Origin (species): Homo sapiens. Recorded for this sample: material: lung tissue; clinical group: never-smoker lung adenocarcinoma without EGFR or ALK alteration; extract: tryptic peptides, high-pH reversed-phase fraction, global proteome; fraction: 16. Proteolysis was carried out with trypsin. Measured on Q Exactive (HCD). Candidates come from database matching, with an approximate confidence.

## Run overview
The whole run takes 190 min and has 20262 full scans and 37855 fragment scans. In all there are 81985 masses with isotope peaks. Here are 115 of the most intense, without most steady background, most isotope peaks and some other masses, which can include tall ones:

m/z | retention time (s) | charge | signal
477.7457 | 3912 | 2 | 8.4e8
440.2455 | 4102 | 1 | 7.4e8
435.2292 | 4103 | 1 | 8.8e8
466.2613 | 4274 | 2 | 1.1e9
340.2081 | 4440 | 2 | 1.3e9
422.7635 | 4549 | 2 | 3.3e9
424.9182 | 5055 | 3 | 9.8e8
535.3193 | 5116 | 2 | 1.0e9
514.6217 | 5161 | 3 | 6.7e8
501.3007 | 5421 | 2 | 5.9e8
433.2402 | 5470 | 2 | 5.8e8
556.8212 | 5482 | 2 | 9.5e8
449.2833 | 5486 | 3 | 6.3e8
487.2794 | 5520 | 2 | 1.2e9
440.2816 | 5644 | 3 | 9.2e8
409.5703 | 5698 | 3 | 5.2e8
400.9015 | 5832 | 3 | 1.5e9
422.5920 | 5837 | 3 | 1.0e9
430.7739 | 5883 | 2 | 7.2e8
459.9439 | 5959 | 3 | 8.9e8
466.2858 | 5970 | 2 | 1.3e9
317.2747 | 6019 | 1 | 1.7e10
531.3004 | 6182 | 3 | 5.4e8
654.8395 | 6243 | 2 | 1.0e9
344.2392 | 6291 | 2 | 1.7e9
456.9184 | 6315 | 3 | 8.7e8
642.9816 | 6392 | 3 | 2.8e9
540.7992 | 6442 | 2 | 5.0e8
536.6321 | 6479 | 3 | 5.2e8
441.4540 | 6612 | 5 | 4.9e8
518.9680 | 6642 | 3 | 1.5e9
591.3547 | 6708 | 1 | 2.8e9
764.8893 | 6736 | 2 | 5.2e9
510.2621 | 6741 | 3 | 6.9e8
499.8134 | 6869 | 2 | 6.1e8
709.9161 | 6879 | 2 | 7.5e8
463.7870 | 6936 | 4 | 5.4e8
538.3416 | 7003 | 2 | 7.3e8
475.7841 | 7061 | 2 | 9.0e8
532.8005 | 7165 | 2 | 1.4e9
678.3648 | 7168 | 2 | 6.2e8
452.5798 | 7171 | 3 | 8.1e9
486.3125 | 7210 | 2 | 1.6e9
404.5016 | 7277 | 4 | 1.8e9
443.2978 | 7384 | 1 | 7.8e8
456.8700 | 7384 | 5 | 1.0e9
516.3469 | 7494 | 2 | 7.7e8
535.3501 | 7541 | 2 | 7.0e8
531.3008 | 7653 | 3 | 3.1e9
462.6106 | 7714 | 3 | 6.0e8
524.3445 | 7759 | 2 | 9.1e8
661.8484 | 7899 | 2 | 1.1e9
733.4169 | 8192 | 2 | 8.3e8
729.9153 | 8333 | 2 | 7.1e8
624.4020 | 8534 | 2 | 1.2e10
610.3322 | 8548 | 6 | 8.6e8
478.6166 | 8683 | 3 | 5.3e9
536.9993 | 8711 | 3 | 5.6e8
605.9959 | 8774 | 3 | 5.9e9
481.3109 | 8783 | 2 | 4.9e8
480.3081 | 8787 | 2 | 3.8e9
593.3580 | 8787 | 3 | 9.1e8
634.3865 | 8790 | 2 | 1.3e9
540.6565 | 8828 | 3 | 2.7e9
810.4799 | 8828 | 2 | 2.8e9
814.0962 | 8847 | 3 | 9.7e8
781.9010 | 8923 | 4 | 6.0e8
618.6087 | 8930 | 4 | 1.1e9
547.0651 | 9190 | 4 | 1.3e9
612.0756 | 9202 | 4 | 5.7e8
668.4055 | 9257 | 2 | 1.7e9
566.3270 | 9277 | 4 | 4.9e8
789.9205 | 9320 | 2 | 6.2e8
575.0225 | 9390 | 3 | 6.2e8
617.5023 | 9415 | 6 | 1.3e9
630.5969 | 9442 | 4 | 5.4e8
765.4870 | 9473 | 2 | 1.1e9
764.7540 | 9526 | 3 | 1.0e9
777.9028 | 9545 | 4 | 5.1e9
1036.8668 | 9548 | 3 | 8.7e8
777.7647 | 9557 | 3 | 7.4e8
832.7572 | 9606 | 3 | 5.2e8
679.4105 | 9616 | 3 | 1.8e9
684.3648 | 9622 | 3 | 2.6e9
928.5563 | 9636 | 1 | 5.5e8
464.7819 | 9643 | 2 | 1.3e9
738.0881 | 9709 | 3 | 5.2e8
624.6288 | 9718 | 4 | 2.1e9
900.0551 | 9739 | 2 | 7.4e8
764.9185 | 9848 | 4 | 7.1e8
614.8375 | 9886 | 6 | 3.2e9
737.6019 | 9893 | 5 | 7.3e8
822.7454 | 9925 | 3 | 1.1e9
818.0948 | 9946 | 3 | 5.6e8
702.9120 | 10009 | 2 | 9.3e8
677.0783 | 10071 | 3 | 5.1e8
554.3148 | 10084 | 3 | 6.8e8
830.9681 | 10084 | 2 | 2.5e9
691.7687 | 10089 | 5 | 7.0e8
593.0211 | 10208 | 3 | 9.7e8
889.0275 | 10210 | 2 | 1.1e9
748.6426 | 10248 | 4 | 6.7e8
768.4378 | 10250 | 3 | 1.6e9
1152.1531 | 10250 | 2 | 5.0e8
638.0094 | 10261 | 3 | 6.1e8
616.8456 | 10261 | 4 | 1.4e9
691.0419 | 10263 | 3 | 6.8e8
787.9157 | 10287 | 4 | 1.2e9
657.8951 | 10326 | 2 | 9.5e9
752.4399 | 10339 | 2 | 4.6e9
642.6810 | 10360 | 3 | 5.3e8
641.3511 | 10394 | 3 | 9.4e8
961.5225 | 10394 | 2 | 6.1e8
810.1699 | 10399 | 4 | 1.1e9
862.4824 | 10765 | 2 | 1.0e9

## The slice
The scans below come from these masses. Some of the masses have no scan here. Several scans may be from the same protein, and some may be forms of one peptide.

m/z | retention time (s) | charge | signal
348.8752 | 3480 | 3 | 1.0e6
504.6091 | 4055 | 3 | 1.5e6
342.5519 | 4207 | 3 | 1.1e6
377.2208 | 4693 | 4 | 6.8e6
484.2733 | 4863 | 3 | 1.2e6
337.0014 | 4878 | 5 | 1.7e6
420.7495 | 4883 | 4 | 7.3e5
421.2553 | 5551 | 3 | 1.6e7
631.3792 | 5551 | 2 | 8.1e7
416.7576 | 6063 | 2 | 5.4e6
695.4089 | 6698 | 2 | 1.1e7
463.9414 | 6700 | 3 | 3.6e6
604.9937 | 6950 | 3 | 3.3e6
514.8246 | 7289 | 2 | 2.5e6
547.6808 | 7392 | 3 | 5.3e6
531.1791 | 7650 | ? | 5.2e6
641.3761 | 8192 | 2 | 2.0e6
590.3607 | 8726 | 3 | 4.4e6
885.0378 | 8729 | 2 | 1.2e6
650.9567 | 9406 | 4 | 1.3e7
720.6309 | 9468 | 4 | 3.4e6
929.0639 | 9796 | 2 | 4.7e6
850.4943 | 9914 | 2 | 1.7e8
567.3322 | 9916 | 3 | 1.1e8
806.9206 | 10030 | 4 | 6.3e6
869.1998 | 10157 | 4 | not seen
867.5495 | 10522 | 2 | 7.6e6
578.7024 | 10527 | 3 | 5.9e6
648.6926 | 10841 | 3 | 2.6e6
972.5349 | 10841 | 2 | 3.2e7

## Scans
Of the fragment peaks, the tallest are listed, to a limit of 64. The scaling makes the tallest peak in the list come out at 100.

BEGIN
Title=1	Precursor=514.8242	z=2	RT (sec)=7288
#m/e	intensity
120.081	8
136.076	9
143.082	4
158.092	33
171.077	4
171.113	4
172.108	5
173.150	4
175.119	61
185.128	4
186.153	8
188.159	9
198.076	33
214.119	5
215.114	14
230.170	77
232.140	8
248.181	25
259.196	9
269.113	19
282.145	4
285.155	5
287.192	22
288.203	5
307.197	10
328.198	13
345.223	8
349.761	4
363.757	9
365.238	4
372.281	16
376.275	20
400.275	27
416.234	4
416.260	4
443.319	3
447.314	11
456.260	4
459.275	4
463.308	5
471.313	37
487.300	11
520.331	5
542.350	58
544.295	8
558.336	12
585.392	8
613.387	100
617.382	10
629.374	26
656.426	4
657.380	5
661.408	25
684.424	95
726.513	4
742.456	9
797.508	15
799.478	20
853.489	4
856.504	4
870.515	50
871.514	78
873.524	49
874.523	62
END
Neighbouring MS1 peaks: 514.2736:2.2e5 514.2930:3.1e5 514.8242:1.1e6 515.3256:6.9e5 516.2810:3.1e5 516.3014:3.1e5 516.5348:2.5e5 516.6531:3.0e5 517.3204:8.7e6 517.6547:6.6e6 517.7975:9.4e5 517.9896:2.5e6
Fragment ions: y1 +R at 175.119, y2 +L at 288.203, y3 +G at 345.223, y4 +A at 416.260, y5 +A at 487.300, y6 +A at 558.336, y7 +A at 629.374, y8 +L at 742.456, b1 +(+229.16)-G at 287.192, b2 +L at 400.275, b3 +A at 471.313, b4 +A at 542.350, b5 +A at 613.387, b6 +A at 684.424, y1-NH3 at 158.092, y3-NH3 at 328.198, a1 at 259.196, a2 at 372.281, a3 at 443.319, a5 at 585.392, a6 at 656.426, int. AA at 143.082, int. GL at 171.113, int. LA at 185.128, int. AAA at 214.119, int. AAAA at 285.155, cleaved tag at 230.170
Best candidate: (+229.16)-GLAAAAGLR, tentative, 50% / (+229.16)-LGAAAAGLR, doubtful, 25%
Two adjacent residues could be the other way round.

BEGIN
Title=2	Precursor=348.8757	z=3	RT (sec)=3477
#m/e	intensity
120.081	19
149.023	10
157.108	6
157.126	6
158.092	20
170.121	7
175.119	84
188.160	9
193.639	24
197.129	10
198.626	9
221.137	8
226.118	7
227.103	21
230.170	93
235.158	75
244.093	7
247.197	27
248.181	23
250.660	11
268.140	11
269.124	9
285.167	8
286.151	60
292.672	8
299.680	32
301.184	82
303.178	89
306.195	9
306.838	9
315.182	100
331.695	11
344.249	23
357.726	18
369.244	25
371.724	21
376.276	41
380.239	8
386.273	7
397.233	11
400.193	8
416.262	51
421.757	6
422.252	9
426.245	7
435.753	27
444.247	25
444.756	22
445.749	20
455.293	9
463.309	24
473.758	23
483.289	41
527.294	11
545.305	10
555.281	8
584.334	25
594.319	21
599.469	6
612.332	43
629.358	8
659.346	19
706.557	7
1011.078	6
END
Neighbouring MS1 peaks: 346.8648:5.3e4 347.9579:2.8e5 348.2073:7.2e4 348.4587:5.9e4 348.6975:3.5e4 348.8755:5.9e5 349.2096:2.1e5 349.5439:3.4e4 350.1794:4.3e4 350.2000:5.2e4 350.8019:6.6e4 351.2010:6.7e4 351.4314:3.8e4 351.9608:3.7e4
Fragment ions: y1 +R at 175.119, y2 +Q at 303.178, y3 +I at 416.262, y4 +E at 545.305, b3 2+ +(+229.16)-GGR at 250.660, b4 +E at 629.358, b4 2+ at 315.182, b5 2+ +I at 371.724, b6 2+ +Q at 435.753, y1-H2O at 157.108, y1-NH3 at 158.092, y2-H2O at 285.167, y2-NH3 at 286.151, y4-H2O at 527.294, b3-NH3 at 483.289, b4-NH3 at 612.332, cleaved tag at 230.170
Best candidate: (+229.16)-GGREIQR, leaning, 65% / (+229.16)-RGADLGAR, doubtful, 5%
Different peptides fit this precursor.

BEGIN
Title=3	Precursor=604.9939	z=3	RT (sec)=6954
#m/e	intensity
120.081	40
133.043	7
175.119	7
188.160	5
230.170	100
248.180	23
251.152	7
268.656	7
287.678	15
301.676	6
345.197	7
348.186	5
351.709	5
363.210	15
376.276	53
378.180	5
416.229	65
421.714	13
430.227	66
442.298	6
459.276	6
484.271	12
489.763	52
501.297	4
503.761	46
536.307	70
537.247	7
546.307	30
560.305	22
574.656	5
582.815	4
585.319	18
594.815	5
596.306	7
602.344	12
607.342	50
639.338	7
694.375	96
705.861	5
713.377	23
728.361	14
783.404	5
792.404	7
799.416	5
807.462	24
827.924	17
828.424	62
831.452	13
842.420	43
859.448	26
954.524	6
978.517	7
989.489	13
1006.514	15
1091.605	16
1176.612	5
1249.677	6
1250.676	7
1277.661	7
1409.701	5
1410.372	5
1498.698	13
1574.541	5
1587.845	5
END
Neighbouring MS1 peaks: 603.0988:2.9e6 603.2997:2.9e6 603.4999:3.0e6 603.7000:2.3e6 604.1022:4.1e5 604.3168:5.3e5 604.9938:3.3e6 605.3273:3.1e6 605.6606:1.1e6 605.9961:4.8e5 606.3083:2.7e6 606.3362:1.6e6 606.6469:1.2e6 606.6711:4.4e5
Fragment ions: y1 +K(+229.16) at 376.276, y2 +C(+57.02) at 536.307, y2 2+ at 268.656, y3 +A at 607.342, y4 +S at 694.375, y5 +L at 807.462, y6 +F at 954.524, b1 +(+229.16)-D at 345.197, b2 +R at 501.297, b2 2+ at 251.152, b3 +T at 602.344, b3 2+ at 301.676, b5 +QE at 859.448, b5 2+ at 430.227, b6 +F at 1006.514, b6 2+ at 503.761, b7 2+ +L at 560.305, b9 +SA at 1277.661, b9 2+ at 639.338, b2-NH3 at 484.271, b3-NH3 at 585.319, b4-NH3 at 713.377, b5-NH3 at 842.420, b5-NH3 2+ at 421.714, b6-NH3 at 989.489, b8-H2O 2+ at 594.815, a5 at 831.452, a6 at 978.517, a9 at 1249.677, Imm-F at 120.081, Imm-C(cam) at 133.043, cleaved tag at 230.170, a9 isotope at 1250.676
Best candidate: (+229.16)-DRTQEFLSAC(+57.02)K(+229.16), confident, 99%
Source protein: Syntaxin-5 (STX5, Q13190)

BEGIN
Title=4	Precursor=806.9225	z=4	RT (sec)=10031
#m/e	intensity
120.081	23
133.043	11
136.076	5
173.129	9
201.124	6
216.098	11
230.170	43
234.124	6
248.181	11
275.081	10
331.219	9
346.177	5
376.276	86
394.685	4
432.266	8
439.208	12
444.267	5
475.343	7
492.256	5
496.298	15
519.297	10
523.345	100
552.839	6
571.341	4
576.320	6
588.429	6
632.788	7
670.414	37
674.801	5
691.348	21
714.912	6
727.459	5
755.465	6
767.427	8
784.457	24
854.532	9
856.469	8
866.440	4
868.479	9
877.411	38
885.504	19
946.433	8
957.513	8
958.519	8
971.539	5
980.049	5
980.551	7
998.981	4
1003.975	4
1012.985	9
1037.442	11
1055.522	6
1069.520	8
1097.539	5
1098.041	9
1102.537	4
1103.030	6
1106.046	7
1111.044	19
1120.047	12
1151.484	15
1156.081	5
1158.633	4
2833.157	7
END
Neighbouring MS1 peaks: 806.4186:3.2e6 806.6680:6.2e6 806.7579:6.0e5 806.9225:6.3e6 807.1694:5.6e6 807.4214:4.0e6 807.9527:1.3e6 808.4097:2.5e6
Fragment ions: y1 +K(+229.16) at 376.276, y2 +F at 523.345, y3 +F at 670.414, y4 +N at 784.457, y5 +T at 885.504, y15 2+ at 980.049, b1 +(+229.16)-T at 331.219, b2 +T at 432.266, b3 +S at 519.297, b4 +G at 576.320, b5 +D at 691.348, b7 +DA at 877.411, b8 +C(+57.02) at 1037.442, b9 +N at 1151.484, b17 2+ at 1012.985, b18 2+ +L at 1069.520, b19 2+ +T at 1120.047, y4-NH3 at 767.427, y5-NH3 at 868.479, y15-NH3 2+ at 971.539, b17-H2O 2+ at 1003.975, b19-H2O 2+ at 1111.044, int. TV-CO at 173.129, int. TV at 201.124, int. TN at 216.098, int. C(+57.02)N at 275.081, int. TSFR at 492.256, Imm-F at 120.081, Imm-C(cam) at 133.043, cleaved tag at 230.170, y15 2+ isotope at 980.551
Best candidate: (+229.16)-TTSGDDAC(+57.02)NLTSFRPATLTVTNFFK(+229.16) at M+2, confident, 99%
Source protein: Dedicator of cytokinesis protein 7 (DOCK7, Q96N67)

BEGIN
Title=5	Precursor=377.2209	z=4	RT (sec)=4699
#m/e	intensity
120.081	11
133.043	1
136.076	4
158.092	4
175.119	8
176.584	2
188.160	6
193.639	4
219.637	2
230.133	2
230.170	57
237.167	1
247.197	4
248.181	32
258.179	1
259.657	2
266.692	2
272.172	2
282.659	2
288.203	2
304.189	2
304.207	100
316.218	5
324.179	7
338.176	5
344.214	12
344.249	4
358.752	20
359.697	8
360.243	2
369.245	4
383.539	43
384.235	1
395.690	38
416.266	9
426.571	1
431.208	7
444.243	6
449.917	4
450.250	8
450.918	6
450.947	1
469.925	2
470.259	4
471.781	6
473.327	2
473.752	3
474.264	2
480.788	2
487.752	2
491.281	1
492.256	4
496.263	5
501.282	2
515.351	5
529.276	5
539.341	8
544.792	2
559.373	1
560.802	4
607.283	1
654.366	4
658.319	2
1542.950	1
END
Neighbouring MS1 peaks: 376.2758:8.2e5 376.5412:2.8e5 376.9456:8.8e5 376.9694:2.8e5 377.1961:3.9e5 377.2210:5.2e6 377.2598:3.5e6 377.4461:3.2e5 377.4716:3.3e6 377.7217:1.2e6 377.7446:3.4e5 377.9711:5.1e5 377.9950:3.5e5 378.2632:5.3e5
Fragment ions: y2 2+ +RK(+229.16) at 266.692, y4 2+ +AL at 358.752, y5 2+ +D at 416.266, y6 2+ +E at 480.788, y7 2+ +C(+57.02) at 560.802, b1 2+ +(+229.16)-R at 193.639, b3 2+ +C(+57.02)E at 338.176, b4 2+ +D at 395.690, b5 2+ +A at 431.208, b6 2+ +L at 487.752, y2-NH3 at 515.351, y2-NH3 2+ at 258.179, y6-H2O 2+ at 471.781, b2-NH3 at 529.276, b3-NH3 at 658.319, Imm-C(cam) at 133.043, cleaved tag at 230.170
Best candidate: (+229.16)-RC(+57.02)EDALRK(+229.16), confident, 99%
Source protein: Dedicator of cytokinesis protein 7 (DOCK7, Q96N67)

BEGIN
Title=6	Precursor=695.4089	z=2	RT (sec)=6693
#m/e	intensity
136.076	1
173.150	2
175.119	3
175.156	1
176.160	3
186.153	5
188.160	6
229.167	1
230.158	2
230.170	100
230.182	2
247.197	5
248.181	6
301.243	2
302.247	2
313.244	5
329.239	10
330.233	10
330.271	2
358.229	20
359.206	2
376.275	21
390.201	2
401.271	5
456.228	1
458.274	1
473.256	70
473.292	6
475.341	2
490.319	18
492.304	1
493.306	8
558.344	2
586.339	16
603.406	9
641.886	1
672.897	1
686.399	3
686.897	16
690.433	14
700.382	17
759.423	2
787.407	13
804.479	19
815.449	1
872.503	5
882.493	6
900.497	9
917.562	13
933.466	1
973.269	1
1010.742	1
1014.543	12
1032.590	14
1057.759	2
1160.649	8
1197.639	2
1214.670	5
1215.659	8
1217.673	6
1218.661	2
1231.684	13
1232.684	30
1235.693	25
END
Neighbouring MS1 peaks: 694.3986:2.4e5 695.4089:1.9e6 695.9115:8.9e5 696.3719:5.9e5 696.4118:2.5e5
Fragment ions: y1 +K(+229.16) at 376.275, y2 +N at 490.319, y3 +L at 603.406, y4 +S at 690.433, y5 +N at 804.479, y6 +I at 917.562, y7 +D at 1032.590, b1 +(+229.16)-Q at 358.229, b2 +D at 473.256, b3 +I at 586.339, b4 +N at 700.382, b6 +SL at 900.497, b7 +N at 1014.543, y2-NH3 at 473.292, b2-NH3 at 456.228, b6-H2O at 882.493, a1 at 330.233, a3 at 558.344, a6 at 872.503, p-H2O 2+ at 686.399, p-NH3 2+ at 686.897, cleaved tag at 230.170
Best candidate: (+229.16)-QDINSLNK(+229.16), confident, 99%
Source protein: Syntaxin-5 (STX5, Q13190)

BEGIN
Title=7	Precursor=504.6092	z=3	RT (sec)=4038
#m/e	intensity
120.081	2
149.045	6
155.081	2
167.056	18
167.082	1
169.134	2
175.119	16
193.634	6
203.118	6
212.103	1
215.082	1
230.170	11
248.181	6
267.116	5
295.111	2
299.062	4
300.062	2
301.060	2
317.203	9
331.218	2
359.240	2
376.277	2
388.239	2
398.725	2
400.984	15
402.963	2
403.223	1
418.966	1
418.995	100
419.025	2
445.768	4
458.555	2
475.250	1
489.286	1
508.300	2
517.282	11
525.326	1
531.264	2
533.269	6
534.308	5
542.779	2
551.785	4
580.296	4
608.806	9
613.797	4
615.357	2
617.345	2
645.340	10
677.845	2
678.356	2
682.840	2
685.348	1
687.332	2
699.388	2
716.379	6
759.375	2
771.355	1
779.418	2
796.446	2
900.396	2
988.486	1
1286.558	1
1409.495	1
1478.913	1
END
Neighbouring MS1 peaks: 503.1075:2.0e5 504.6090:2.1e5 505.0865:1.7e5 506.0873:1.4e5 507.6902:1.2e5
Fragment ions: y1 +R at 175.119, y4 +PPR at 525.326, y6 +SS at 699.388, y7 +P at 796.446, y7 2+ at 398.725, b1 +(+229.16)-T at 331.218, b2 +G at 388.239, b3 +E at 517.282, b4 +Q at 645.340, b5 +A at 716.379, y4-NH3 at 508.300, y7-NH3 at 779.418, a3 at 489.286, a4 at 617.345, cleaved tag at 230.170
Best candidate: (+229.16)-TGEQAPSSPPRR, confident, 99%
Source protein: Receptor-type tyrosine-protein phosphatase F (PTPRF, P10586)

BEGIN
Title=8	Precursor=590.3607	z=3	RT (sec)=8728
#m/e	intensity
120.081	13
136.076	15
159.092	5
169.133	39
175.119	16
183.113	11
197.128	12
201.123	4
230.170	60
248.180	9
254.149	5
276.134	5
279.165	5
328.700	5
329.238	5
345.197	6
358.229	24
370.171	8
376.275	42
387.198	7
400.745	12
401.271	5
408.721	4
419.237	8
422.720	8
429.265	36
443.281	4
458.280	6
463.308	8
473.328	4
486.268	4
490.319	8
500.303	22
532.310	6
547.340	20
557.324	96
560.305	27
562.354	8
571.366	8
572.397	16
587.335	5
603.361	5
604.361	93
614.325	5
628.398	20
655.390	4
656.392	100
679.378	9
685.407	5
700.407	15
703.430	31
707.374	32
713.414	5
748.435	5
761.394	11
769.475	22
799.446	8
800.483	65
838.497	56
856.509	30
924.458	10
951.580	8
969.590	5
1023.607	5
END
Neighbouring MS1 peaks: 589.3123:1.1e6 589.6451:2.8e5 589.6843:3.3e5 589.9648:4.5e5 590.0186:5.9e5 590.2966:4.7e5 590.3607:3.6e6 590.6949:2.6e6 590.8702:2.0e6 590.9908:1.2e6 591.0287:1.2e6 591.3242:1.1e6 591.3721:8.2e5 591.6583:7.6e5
Fragment ions: y1 +K(+229.16) at 376.275, y2 +N at 490.319, y3 +G at 547.340, y4 +G at 604.361, y5 +V at 703.430, y6 +P at 800.483, y6 2+ at 400.745, b1 +(+229.16)-Q at 358.229, b2 +A at 429.265, b3 +A at 500.303, b4 +G at 557.324, b5 +V at 656.392, b6 +I at 769.475, b7 +S at 856.509, b8 +L at 969.590, y4-NH3 at 587.335, b7-H2O at 838.497, b8-H2O at 951.580, a2 at 401.271, a5 at 628.398, int. PV-CO at 169.133, int. IS-H2O at 183.113, int. PV at 197.128, int. IS at 201.123, int. PVG at 254.149, cleaved tag at 230.170
Best candidate: (+229.16)-QAAGVISLPVGGNK(+229.16), confident, 99%
Source protein: RNA-binding protein 15 (RBM15, Q96T37)
Probably mixed in: (+229.16)-QAMFHYFQVPDR [z=3] - y1 at 175.119, y3 at 387.198, y4 at 486.268, b3 at 560.305, y5 at 614.325, b4 at 707.374, y6 at 761.394, y7 at 924.458

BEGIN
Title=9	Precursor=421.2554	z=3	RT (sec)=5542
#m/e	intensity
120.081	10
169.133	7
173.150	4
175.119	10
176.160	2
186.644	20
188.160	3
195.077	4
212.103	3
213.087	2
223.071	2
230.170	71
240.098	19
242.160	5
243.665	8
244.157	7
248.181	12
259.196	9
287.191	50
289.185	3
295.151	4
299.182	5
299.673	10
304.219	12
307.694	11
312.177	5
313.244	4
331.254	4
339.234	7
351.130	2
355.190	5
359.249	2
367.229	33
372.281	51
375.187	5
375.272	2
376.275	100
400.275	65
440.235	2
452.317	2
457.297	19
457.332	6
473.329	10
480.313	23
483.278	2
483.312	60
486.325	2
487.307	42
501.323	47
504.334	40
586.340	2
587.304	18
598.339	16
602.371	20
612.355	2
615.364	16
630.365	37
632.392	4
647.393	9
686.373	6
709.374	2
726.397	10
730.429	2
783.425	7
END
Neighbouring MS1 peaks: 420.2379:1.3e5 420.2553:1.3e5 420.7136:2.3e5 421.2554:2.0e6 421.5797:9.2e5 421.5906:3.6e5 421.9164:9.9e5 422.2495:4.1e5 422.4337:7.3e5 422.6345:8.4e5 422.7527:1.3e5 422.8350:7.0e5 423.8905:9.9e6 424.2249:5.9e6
Fragment ions: y1 +K(+229.16) at 376.275, y2 +Q at 504.334, y3 +Q at 632.392, b1 +(+229.16)-G at 287.191, b2 +I at 400.275, b3 +T at 501.323, b4 +E at 630.365, y1-NH3 at 359.249, y2-H2O at 486.325, y2-NH3 at 487.307, y2-NH3 2+ at 244.157, y3-NH3 at 615.364, b3-H2O at 483.312, b4-H2O at 612.355, a1 at 259.196, a2 at 372.281, a3 at 473.329, a4 at 602.371, cleaved tag at 230.170
Best candidate: (+229.16)-GITEQQK(+229.16), confident, 98%
Source protein: X-ray repair cross-complementing protein 5 (XRCC5, P13010)
Probably mixed in: (+229.16)-HLPVFQHR [z=3] - y1 at 175.119, y2 at 312.177, y3 at 440.235, b2 at 480.313, y4 at 587.304, y5 at 686.373, y6 at 783.425

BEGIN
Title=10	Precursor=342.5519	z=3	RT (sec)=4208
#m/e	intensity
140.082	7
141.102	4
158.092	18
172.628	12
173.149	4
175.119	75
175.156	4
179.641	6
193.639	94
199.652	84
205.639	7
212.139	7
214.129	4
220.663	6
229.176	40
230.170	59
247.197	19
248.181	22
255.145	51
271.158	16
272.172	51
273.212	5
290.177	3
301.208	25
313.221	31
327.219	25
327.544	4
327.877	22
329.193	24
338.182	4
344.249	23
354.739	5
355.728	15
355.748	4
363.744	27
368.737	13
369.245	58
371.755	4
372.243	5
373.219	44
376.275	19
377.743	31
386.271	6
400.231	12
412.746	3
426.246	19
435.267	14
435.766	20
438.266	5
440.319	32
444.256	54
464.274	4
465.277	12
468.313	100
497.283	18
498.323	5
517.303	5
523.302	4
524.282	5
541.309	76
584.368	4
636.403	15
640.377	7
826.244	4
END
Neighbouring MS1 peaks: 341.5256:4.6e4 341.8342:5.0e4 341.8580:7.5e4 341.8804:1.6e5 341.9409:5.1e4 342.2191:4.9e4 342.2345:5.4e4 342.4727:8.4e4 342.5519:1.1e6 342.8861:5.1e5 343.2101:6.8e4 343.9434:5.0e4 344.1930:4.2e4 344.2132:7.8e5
Fragment ions: y1 +R at 175.119, y2 +P at 272.172, y3 +T at 373.219, y4 +A at 444.256, y5 +P at 541.309, y5 2+ at 271.158, y6 +V at 640.377, y6 3+ at 214.129, b1 +(+229.16)-R at 386.271, b1 2+ at 193.639, b4 2+ +VPA at 327.219, b5 2+ +T at 377.743, y1-NH3 at 158.092, y2-NH3 at 255.145, y4-H2O at 426.246, y5-H2O at 523.302, y5-NH3 at 524.282, b2-NH3 at 468.313, b4-NH3 at 636.403, b5-H2O 2+ at 368.737, cleaved tag at 230.170
Best candidate: (+229.16)-RVPATPR, confident, 99%
Source protein: SH3 domain-binding protein 2 (SH3BP2, P78314) (or a close relative)

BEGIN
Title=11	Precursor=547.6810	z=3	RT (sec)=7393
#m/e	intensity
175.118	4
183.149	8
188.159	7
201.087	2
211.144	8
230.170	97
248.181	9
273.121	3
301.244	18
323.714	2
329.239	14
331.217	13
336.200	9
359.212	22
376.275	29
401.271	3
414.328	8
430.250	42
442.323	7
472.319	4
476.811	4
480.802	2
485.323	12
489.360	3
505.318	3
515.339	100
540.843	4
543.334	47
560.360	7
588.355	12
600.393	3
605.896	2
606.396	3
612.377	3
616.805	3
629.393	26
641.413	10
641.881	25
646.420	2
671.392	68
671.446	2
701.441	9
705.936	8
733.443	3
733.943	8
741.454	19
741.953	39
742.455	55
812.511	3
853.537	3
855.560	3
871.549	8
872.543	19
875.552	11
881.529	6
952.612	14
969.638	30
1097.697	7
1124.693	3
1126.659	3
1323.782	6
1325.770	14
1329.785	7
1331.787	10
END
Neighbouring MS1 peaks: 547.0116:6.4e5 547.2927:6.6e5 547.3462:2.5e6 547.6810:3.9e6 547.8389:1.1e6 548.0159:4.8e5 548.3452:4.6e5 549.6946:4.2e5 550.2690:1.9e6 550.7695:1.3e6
Fragment ions: y1 +K(+229.16) at 376.275, y3 +NR at 646.420, y3 2+ at 323.714, y6 +PLI at 969.638, y6 2+ at 485.323, y7 +Q at 1097.697, y8 2+ +L at 605.896, y9 2+ +A at 641.413, b1 +(+229.16)-E at 359.212, b2 +A at 430.250, b3 +L at 543.334, b4 +Q at 671.392, b6 +PL at 881.529, y3-NH3 at 629.393, y5-NH3 at 855.560, y6-NH3 at 952.612, y6-NH3 2+ at 476.811, y7-NH3 2+ at 540.843, a1 at 331.217, a3 at 515.339, a6 at 853.537, int. PL-CO at 183.149, int. PL at 211.144, cleaved tag at 230.170, y8 2+ isotope at 606.396
Best candidate: (+229.16)-EALQPLINRK(+229.16) at M+1, confident, 99%
Source protein: Dedicator of cytokinesis protein 7 (DOCK7, Q96N67)

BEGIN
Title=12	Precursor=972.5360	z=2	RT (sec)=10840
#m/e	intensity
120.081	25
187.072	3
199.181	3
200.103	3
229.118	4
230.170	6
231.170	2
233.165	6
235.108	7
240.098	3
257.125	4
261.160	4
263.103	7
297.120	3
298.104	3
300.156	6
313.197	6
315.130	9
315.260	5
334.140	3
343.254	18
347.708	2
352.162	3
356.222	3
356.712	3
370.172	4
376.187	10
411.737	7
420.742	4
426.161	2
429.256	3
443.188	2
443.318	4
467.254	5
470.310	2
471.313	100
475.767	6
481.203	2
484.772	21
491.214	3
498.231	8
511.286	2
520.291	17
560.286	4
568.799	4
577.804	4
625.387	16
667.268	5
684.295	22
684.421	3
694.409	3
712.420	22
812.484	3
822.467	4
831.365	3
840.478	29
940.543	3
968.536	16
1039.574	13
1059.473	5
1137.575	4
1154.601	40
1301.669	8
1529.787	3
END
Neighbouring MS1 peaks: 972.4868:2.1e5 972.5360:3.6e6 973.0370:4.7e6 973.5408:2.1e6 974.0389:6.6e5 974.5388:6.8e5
Fragment ions: y2 +IV at 231.170, b1 +(+229.16)-I at 343.254, b2 +Q at 471.313, b4 +PG at 625.387, b5 +S at 712.420, b6 +Q at 840.478, b7 +Q at 968.536, b8 +A at 1039.574, b9 +D at 1154.601, b10 +F at 1301.669, b12 +LD at 1529.787, b5-H2O at 694.409, b6-H2O at 822.467, b9-NH3 at 1137.575, a1 at 315.260, a2 at 443.318, a5 at 684.421, a6 at 812.484, a7 at 940.543, int. AD at 187.072, int. QA at 200.103, int. LD at 229.118, int. FL-CO at 233.165, int. DF-CO at 235.108, int. QQ at 257.125, int. FL at 261.160, int. DF at 263.103, int. LDA at 300.156, int. QAD at 315.130, int. ADF at 334.140, int. QPGS at 370.172, int. DFL at 376.187, int. QQAD at 443.188, int. DFLD at 491.214, int. PGSQQ at 498.231, Imm-F at 120.081, cleaved tag at 230.170
Best candidate: (+229.16)-IQPGSQQADFLDALIV, confident, 99%
Source protein: X-ray repair cross-complementing protein 5 (XRCC5, P13010)

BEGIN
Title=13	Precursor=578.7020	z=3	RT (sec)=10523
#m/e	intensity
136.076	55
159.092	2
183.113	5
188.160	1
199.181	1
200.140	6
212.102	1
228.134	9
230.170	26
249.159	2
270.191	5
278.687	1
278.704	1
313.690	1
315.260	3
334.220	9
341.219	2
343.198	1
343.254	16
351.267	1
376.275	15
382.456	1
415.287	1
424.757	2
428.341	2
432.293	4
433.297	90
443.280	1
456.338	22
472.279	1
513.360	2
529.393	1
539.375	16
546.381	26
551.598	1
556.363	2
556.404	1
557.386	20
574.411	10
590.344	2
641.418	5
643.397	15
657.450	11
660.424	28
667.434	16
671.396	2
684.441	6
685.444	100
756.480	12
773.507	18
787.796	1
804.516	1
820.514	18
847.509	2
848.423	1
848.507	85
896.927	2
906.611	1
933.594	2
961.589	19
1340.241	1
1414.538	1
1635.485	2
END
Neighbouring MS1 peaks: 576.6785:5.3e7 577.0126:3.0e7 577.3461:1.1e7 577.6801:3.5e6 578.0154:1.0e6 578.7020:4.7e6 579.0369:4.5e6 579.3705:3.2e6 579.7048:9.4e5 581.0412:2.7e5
Fragment ions: y1 +K(+229.16) at 376.275, y2 +G at 433.297, y3 +L at 546.381, y4 +N at 660.424, y5 +L at 773.507, b1 +(+229.16)-L at 343.254, b2 +L at 456.338, b3 +T at 557.386, b4 +Q at 685.444, b5 +Y at 848.507, b6 +I at 961.589, y2-H2O at 415.287, y4-NH3 at 643.397, y5-NH3 at 756.480, b3-H2O at 539.375, b4-H2O at 667.434, a1 at 315.260, a2 at 428.341, a3 at 529.393, a4 at 657.450, a5 at 820.514, a6 at 933.594, int. LN-CO at 200.140, int. LN at 228.134, int. ILN at 341.219, int. LTQ at 343.198, Imm-Y at 136.076, cleaved tag at 230.170
Best candidate: (+229.16)-LLTQYILNLGK(+229.16), confident, 99%
Source protein: AP-3 complex subunit beta-1 (AP3B1, O00203)

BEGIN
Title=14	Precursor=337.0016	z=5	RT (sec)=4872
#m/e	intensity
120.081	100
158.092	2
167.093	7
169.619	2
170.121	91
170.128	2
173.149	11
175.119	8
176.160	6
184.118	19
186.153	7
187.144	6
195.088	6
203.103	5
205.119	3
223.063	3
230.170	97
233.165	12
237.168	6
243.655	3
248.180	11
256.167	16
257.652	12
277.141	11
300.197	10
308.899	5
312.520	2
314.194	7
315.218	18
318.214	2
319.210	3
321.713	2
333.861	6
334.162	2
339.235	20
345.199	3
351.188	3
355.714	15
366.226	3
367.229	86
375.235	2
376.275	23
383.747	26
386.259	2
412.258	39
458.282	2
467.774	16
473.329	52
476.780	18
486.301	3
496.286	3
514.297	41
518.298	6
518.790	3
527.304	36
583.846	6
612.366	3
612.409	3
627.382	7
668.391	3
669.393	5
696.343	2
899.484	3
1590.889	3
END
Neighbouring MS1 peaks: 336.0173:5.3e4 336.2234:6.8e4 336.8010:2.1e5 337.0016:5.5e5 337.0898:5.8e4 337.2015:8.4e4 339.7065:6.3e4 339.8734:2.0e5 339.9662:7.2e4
Fragment ions: y1 +K(+229.16) at 376.275, y2 +P at 473.329, y2 2+ at 237.168, y3 2+ +R at 315.218, y4 2+ +H at 383.747, y4 3+ at 256.167, y5 2+ +G at 412.258, y6 2+ +E at 476.780, y7 2+ +T at 527.304, y8 2+ +L at 583.846, b1 +(+229.16)-H at 367.229, b1 2+ at 184.118, b2 +F at 514.297, b2 2+ at 257.652, b3 +L at 627.382, b3 2+ at 314.194, b7 3+ at 351.188, y3-NH3 at 612.409, y4-NH3 2+ at 375.235, y6-H2O 2+ at 467.774, y7-H2O 2+ at 518.298, y7-NH3 2+ at 518.790, b2-H2O at 496.286, b4-H2O 2+ at 355.714, a1 at 339.235, a2 at 486.301, int. GH-CO at 167.093, int. GH at 195.088, Imm-F at 120.081, cleaved tag at 230.170
Best candidate: (+229.16)-HFLTEGHRPK(+229.16) at M+1, confident, 99%
Source protein: Ceramide synthase 4 (CERS4, Q9HA82)

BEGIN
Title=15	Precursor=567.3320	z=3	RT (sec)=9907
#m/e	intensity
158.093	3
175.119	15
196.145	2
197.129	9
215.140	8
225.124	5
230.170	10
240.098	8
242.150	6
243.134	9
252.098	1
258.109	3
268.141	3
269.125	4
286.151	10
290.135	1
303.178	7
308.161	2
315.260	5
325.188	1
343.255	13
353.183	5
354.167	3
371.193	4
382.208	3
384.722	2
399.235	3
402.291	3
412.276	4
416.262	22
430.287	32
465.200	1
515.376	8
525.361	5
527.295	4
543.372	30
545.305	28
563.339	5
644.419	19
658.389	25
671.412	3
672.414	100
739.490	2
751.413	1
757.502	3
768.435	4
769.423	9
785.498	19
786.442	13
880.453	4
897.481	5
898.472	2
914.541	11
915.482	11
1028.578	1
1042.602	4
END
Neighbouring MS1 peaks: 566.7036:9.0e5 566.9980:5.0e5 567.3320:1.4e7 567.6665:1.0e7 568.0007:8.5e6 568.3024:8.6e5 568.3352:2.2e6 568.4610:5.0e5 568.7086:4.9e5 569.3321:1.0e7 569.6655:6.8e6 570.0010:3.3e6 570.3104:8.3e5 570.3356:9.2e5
Fragment ions: y1 +R at 175.119, y2 +Q at 303.178, y3 +L at 416.262, y4 +E at 545.305, y5 +L at 658.389, y6 +Q at 786.442, y8 +IE at 1028.578, b1 +(+229.16)-L at 343.255, b2 +S at 430.287, b3 +L at 543.372, b4 +E at 672.414, b5 +I at 785.498, b6 +E at 914.541, b7 +Q at 1042.602, y1-NH3 at 158.093, y2-NH3 at 286.151, y3-NH3 at 399.235, y4-H2O at 527.295, y6-H2O at 768.435, y6-NH3 at 769.423, y6-H2O 2+ at 384.722, y7-H2O at 897.481, y7-NH3 at 898.472, b2-H2O at 412.276, b3-H2O at 525.361, a1 at 315.260, a2 at 402.291, a3 at 515.376, a4 at 644.419, a5 at 757.502, int. LE-CO at 215.140, int. LE-H2O at 225.124, int. EQ-H2O at 240.098, int. QL at 242.150, int. LE at 243.134, int. EQ at 258.109, int. IEQ-H2O at 353.183, int. IEQ at 371.193, cleaved tag at 230.170
Best candidate: (+229.16)-LSLEIEQLELQR, confident, 99%
Source protein: C4b-binding protein alpha chain (C4BPA, P04003)

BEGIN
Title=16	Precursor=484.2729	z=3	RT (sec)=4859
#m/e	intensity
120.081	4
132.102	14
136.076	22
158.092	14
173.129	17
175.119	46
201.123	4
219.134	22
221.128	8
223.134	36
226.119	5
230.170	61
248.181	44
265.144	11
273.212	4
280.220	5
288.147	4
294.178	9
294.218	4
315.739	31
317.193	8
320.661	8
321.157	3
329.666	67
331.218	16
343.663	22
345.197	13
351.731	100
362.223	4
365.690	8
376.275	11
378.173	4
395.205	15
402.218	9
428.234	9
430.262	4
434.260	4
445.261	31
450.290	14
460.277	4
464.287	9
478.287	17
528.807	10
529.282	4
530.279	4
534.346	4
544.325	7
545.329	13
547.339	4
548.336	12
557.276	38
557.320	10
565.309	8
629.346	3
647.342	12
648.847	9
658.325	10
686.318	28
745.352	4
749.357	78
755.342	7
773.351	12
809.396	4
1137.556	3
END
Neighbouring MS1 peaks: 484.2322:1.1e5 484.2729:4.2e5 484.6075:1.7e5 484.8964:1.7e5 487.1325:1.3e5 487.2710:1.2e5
Fragment ions: y1 +R at 175.119, y3 +GY at 395.205, y6 +PQE at 749.357, b1 2+ +(+229.16)-K(+229.16) at 294.218, b2 2+ +D at 351.731, b4 2+ +PQ at 464.287, b5 2+ +E at 528.807, b6 2+ +G at 557.320, y1-NH3 at 158.092, y2-NH3 at 321.157, y3-NH3 at 378.173, Imm-Y at 136.076, cleaved tag at 230.170
Best candidate: (+229.16)-K(+229.16)DPQEGYR, confident, 99%
Source protein: ATP-dependent RNA helicase DHX8 (DHX8, Q14562)

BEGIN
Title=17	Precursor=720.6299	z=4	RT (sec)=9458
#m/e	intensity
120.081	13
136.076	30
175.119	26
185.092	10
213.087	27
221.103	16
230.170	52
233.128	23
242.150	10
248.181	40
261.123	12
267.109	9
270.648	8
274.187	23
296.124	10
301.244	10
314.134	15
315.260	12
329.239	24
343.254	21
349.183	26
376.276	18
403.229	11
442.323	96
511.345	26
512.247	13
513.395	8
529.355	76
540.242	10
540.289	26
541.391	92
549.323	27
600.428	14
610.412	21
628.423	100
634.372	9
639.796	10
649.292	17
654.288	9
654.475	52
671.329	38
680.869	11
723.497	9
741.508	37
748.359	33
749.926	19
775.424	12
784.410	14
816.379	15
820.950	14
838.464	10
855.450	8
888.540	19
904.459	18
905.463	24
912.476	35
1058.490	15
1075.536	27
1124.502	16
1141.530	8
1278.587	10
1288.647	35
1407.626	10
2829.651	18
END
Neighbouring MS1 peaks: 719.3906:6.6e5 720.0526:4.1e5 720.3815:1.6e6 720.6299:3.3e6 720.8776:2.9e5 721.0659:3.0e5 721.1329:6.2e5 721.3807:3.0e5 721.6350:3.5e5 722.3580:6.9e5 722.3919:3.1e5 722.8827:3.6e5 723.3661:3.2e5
Fragment ions: y1 +R at 175.119, y3 +SS at 349.183, y6 +GQD at 649.292, y7 +V at 748.359, y9 +FY at 1058.490, b1 +(+229.16)-V at 329.239, b2 +L at 442.323, b3 +V at 541.391, b4 +L at 654.475, b5 +S at 741.508, y10-CH4SO at 1141.530, y11-CH4SO at 1278.587, y12-CH4SO at 1407.626, b5-H2O at 723.497, a1 at 301.244, a3 at 513.395, int. PDT-H2O at 296.124, int. PDT at 314.134, Imm-F at 120.081, Imm-Y at 136.076, cleaved tag at 230.170
Best candidate: (+229.16)-VLVLSPDTLQLEHM(+15.99)FYVGQDSSR, fairly confident, 90%
Source protein: Rho guanine nucleotide exchange factor 17 (ARHGEF17, Q96PE2)
Probably mixed in: (+229.16)-LVSVPYVGGNM(+15.99)EVNVYGAIMHEVR [z=4] - y2 at 274.187, y3 at 403.229, b3 at 529.355, y4 at 540.289, b4 at 628.423, y5 at 671.329, y6 at 784.410, y7 at 855.450, b6 at 888.540, y8 at 912.476, y9 at 1075.536, y11 at 1288.647

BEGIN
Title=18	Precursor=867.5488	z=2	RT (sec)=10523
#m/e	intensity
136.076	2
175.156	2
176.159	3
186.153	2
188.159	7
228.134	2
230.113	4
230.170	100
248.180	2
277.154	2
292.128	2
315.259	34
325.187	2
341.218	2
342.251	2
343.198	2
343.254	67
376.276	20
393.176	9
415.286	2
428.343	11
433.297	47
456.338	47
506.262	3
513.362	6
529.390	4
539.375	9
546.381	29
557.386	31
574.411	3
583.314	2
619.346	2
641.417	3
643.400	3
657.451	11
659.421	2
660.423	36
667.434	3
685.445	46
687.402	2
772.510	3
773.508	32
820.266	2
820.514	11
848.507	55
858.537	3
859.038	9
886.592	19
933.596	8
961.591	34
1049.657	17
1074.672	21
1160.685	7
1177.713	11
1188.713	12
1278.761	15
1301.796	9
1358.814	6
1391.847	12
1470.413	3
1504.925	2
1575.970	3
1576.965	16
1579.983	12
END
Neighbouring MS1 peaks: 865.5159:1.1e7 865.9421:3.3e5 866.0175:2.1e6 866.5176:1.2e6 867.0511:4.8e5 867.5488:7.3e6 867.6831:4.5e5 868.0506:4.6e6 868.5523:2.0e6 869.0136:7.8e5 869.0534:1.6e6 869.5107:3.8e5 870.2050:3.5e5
Same neutral mass as scan 13, at another charge and at about the same time. Shared peaks include scan 13's b4, b5, b6, y1, y2, y3, y4 and y5.
Fragment ions: y1 +K(+229.16) at 376.276, y2 +G at 433.297, y3 +L at 546.381, y4 +N at 660.423, y5 +L at 773.508, y6 +I at 886.592, y7 +Y at 1049.657, y8 +Q at 1177.713, y9 +T at 1278.761, y10 +L at 1391.847, b1 +(+229.16)-L at 343.254, b2 +L at 456.338, b3 +T at 557.386, b4 +Q at 685.445, b5 +Y at 848.507, b6 +I at 961.591, b7 +L at 1074.672, b8 +N at 1188.713, b9 +L at 1301.796, b10 +G at 1358.814, y2-H2O at 415.286, y4-NH3 at 643.400, y8-NH3 at 1160.685, b3-H2O at 539.375, b4-H2O at 667.434, a1 at 315.259, a2 at 428.343, a3 at 529.390, a4 at 657.451, a5 at 820.514, a6 at 933.596, p-H2O 2+ at 858.537, p-NH3 2+ at 859.038, int. LN at 228.134, int. TQ at 230.113, int. YI at 277.154, int. QY at 292.128, int. LTQ-H2O at 325.187, int. ILN at 341.218, int. LTQ at 343.198, int. TQY at 393.176, int. LTQY at 506.262, Imm-Y at 136.076, cleaved tag at 230.170
Best candidate: (+229.16)-LLTQYILNLGK(+229.16), confident, 99%
Source protein: AP-3 complex subunit beta-1 (AP3B1, O00203)

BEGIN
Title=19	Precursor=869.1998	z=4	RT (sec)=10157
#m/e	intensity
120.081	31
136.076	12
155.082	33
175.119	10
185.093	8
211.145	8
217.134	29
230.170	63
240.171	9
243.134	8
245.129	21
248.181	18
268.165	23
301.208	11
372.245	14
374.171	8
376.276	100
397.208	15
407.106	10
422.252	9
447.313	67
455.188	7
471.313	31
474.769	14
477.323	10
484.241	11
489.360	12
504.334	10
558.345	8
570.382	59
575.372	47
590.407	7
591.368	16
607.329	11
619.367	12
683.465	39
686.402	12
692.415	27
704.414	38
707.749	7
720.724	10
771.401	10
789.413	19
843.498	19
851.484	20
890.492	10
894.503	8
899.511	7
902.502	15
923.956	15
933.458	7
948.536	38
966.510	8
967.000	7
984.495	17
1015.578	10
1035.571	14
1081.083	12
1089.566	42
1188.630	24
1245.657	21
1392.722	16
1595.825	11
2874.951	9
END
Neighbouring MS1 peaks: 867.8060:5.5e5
Fragment ions: y1 +K(+229.16) at 376.276, y2 +A at 447.313, y3 +Q at 575.372, y4 +E at 704.414, y5 +F at 851.484, y6 +P at 948.536, y6 2+ at 474.769, y7 +S at 1035.571, b1 +(+229.16)-A at 301.208, b2 +A at 372.245, b3 +V at 471.313, b4 +V at 570.382, b5 +L at 683.465, b6 +C(+57.02) at 843.498, b8 +MD at 1089.566, b9 +V at 1188.630, b10 +G at 1245.657, b11 +F at 1392.722, y3-NH3 at 558.345, y4-H2O at 686.402, int. SP at 185.093, int. PF-CO at 217.134, int. IE at 243.134, int. PF at 245.129, int. PFE at 374.171, int. C(+57.02)MD at 407.106, Imm-F at 120.081, cleaved tag at 230.170
Best candidate: (+229.16)-AAVVLC(+57.02)MDVGFTMSNSIP(+15.99)GIESPFEQAK(+229.16) at M+1, leaning, 70% / (+229.16)-AAVVLC(+57.02)MDVGFTM(+15.99)SNSIPGIESPFEQAK(+229.16) at M+1, doubtful, 20%
Same sequence; the site is what is uncertain.
Source protein: X-ray repair cross-complementing protein 5 (XRCC5, P13010)

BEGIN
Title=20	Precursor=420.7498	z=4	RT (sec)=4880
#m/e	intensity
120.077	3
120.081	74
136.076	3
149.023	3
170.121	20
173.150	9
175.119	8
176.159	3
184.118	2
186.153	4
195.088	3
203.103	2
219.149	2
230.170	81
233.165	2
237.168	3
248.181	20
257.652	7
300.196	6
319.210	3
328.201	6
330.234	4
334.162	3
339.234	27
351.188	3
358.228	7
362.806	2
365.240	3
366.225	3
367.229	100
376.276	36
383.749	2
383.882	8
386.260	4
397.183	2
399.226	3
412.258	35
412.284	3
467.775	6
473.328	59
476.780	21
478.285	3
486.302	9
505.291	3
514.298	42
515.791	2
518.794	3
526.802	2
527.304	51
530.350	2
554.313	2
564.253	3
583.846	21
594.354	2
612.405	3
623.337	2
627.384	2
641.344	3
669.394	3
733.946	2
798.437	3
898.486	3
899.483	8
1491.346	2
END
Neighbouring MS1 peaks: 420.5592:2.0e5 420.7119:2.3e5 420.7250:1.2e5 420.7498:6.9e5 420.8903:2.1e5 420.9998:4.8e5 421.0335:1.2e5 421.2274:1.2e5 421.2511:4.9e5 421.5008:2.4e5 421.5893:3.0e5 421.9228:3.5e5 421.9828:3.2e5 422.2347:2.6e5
Fragment ions: y1 +K(+229.16) at 376.276, y2 +P at 473.328, y2 2+ at 237.168, y4 2+ +HR at 383.749, y5 2+ +G at 412.258, y6 2+ +E at 476.780, y7 2+ +T at 527.304, y8 2+ +L at 583.846, b1 +(+229.16)-H at 367.229, b1 2+ at 184.118, b2 +F at 514.298, b2 2+ at 257.652, b3 +L at 627.384, b7 3+ at 351.188, y3-NH3 at 612.405, y6-H2O 2+ at 467.775, y7-NH3 2+ at 518.794, a1 at 339.234, a2 at 486.302, int. GH at 195.088, Imm-F at 120.081, cleaved tag at 230.170
Best candidate: (+229.16)-HFLTEGHRPK(+229.16), confident, 99%
Source protein: Ceramide synthase 4 (CERS4, Q9HA82)

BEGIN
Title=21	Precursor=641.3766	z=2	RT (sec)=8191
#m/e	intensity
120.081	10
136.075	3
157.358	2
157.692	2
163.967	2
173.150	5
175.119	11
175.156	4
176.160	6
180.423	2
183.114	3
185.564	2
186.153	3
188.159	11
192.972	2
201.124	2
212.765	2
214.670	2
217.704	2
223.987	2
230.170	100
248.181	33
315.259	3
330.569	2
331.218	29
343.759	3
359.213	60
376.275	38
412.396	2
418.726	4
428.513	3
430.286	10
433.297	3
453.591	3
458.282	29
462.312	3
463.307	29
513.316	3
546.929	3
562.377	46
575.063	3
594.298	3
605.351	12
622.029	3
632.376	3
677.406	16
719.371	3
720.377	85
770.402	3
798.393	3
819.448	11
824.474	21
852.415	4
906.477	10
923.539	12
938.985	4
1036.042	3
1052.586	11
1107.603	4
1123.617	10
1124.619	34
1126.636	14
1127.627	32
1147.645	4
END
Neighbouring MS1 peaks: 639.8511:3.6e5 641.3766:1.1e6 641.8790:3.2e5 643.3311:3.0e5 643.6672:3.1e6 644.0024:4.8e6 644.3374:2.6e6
Fragment ions: y1 +K(+229.16) at 376.275, y2 +S at 463.307, y3 +V at 562.377, y4 +D at 677.406, y5 +F at 824.474, y6 +V at 923.539, b1 +(+229.16)-E at 359.213, b2 +V at 458.282, b3 +F at 605.351, b4 +D at 720.377, b5 +V at 819.448, b6 +S at 906.477, a1 at 331.218, a2 at 430.286, p-H2O 2+ at 632.376, Imm-F at 120.081, cleaved tag at 230.170
Best candidate: (+229.16)-EVFDVSK(+229.16), confident, 99%
Source protein: Probable ATP-dependent RNA helicase DDX10 (DDX10, Q13206)

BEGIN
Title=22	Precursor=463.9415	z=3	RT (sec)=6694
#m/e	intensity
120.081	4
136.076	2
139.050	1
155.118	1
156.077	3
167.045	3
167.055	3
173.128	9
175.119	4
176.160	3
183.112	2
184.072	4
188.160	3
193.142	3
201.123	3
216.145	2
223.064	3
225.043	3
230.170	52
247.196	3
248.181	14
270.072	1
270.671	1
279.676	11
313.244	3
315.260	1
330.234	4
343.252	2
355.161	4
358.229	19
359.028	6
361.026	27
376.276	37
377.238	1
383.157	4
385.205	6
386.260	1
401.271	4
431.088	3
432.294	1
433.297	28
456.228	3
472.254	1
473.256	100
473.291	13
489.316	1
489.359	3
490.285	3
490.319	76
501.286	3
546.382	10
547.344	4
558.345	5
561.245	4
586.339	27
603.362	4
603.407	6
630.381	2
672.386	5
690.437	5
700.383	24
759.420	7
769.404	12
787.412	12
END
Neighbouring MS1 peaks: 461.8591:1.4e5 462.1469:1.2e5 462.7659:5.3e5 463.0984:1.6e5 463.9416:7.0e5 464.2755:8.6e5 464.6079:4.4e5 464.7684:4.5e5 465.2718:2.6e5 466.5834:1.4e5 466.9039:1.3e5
The same neutral mass as scan 6, at another charge and at about the same time. Recurring here: that scan's b1, b2, b3, b4, y1, y2, y3 and y4.
Fragment ions: y1 +K(+229.16) at 376.276, y2 +N at 490.319, y3 +L at 603.407, y4 +S at 690.437, b1 +(+229.16)-Q at 358.229, b2 +D at 473.256, b3 +I at 586.339, b4 +N at 700.383, b5 +S at 787.412, y2-NH3 at 473.291, b2-NH3 at 456.228, b5-H2O at 769.404, a1 at 330.234, a3 at 558.345, a4 at 672.386, a5 at 759.420, int. SL-CO at 173.128, int. SL-H2O at 183.112, int. SL at 201.123, cleaved tag at 230.170
Best candidate: (+229.16)-QDINSLNK(+229.16), confident, 99%
Source protein: Syntaxin-5 (STX5, Q13190)

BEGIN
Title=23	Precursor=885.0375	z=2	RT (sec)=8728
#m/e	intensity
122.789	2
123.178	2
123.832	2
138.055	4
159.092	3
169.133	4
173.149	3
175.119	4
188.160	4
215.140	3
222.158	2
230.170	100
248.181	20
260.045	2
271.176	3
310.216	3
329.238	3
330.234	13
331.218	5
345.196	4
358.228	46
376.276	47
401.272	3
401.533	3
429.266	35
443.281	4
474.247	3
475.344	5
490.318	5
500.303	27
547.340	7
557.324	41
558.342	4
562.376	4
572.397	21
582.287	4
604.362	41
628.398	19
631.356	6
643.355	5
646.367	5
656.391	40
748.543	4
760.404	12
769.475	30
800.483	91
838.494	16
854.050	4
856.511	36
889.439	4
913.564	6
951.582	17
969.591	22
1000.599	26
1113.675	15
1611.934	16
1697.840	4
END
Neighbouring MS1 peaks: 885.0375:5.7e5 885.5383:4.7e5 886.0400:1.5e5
Same neutral mass as scan 8, in a different charge state and at about the same time. Recurring here: scan 8's b6, b7, b8, y1, y2, y3, y4 and y6.
Fragment ions: y1 +K(+229.16) at 376.276, y2 +N at 490.318, y3 +G at 547.340, y4 +G at 604.362, y6 +PV at 800.483, y7 +L at 913.564, y8 +S at 1000.599, y9 +I at 1113.675, b1 +(+229.16)-Q at 358.228, b2 +A at 429.266, b3 +A at 500.303, b4 +G at 557.324, b5 +V at 656.391, b6 +I at 769.475, b7 +S at 856.511, b8 +L at 969.591, b7-H2O at 838.494, b8-H2O at 951.582, a1 at 330.234, a2 at 401.272, a5 at 628.398, cleaved tag at 230.170
Best candidate: (+229.16)-QAAGVISLPVGGNK(+229.16), confident, 99%
Source protein: RNA-binding protein 15 (RBM15, Q96T37)

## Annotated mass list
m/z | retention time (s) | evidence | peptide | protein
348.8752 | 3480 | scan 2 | (+229.16)-GGREIQR (uncertain) | -
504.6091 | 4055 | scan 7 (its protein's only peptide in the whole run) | (+229.16)-TGEQAPSSPPRR | PTPRF (rests on one peptide)
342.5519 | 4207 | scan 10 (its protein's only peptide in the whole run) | (+229.16)-RVPATPR | SH3BP2 (or a close relative) (rests on one peptide)
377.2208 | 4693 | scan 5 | (+229.16)-RC(+57.02)EDALRK(+229.16) | DOCK7
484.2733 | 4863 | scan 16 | (+229.16)-K(+229.16)DPQEGYR | DHX8
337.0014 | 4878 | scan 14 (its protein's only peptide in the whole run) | (+229.16)-HFLTEGHRPK(+229.16) at M+1 | CERS4 (rests on one peptide)
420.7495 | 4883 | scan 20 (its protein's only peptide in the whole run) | (+229.16)-HFLTEGHRPK(+229.16) | CERS4 (rests on one peptide)
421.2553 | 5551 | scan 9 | (+229.16)-GITEQQK(+229.16) | XRCC5
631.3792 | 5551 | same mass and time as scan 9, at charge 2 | (+229.16)-GITEQQK(+229.16) | XRCC5
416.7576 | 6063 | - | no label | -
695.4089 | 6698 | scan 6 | (+229.16)-QDINSLNK(+229.16) | STX5
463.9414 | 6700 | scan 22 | (+229.16)-QDINSLNK(+229.16) | STX5
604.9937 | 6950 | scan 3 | (+229.16)-DRTQEFLSAC(+57.02)K(+229.16) | STX5
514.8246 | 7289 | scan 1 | (+229.16)-GLAAAAGLR (only a guess) | -
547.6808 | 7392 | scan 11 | (+229.16)-EALQPLINRK(+229.16) at M+1 | DOCK7
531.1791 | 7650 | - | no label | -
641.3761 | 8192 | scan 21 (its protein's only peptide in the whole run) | (+229.16)-EVFDVSK(+229.16) | DDX10 (rests on one peptide)
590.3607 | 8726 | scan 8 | (+229.16)-QAAGVISLPVGGNK(+229.16) | RBM15
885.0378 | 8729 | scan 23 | (+229.16)-QAAGVISLPVGGNK(+229.16) | RBM15
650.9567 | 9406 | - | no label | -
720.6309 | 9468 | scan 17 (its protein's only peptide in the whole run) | (+229.16)-VLVLSPDTLQLEHM(+15.99)FYVGQDSSR | ARHGEF17 (rests on one peptide)
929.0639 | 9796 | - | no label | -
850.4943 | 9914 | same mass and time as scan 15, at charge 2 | (+229.16)-LSLEIEQLELQR | C4BPA
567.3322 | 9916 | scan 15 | (+229.16)-LSLEIEQLELQR | C4BPA
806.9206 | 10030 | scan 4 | (+229.16)-TTSGDDAC(+57.02)NLTSFRPATLTVTNFFK(+229.16) at M+2 | DOCK7
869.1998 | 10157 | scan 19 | (+229.16)-AAVVLC(+57.02)MDVGFTMSNSIP(+15.99)GIESPFEQAK(+229.16) at M+1 (site uncertain) | XRCC5
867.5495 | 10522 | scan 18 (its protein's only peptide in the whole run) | (+229.16)-LLTQYILNLGK(+229.16) | AP3B1 (rests on one peptide)
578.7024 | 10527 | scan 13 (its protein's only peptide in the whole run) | (+229.16)-LLTQYILNLGK(+229.16) | AP3B1 (rests on one peptide)
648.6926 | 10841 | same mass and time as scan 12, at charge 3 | (+229.16)-IQPGSQQADFLDALIV | XRCC5
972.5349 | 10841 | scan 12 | (+229.16)-IQPGSQQADFLDALIV | XRCC5

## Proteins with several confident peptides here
- Scans 3, 6 and 22: 2 peptides of Syntaxin-5 (STX5, Q13190). These scans cover residues 59-69 and 141-148 of its 355 residues.
- Scans 4, 5 and 11: 3 peptides of Dedicator of cytokinesis protein 7 (DOCK7, Q96N67). These scans cover residues 450-474, 2071-2078 and 2103-2112 of its 2140 residues.
- Scans 9, 12 and 19: 3 peptides of X-ray repair cross-complementing protein 5 (XRCC5, P13010). These scans cover residues 8-35, 98-113 and 196-202 of its 732 residues.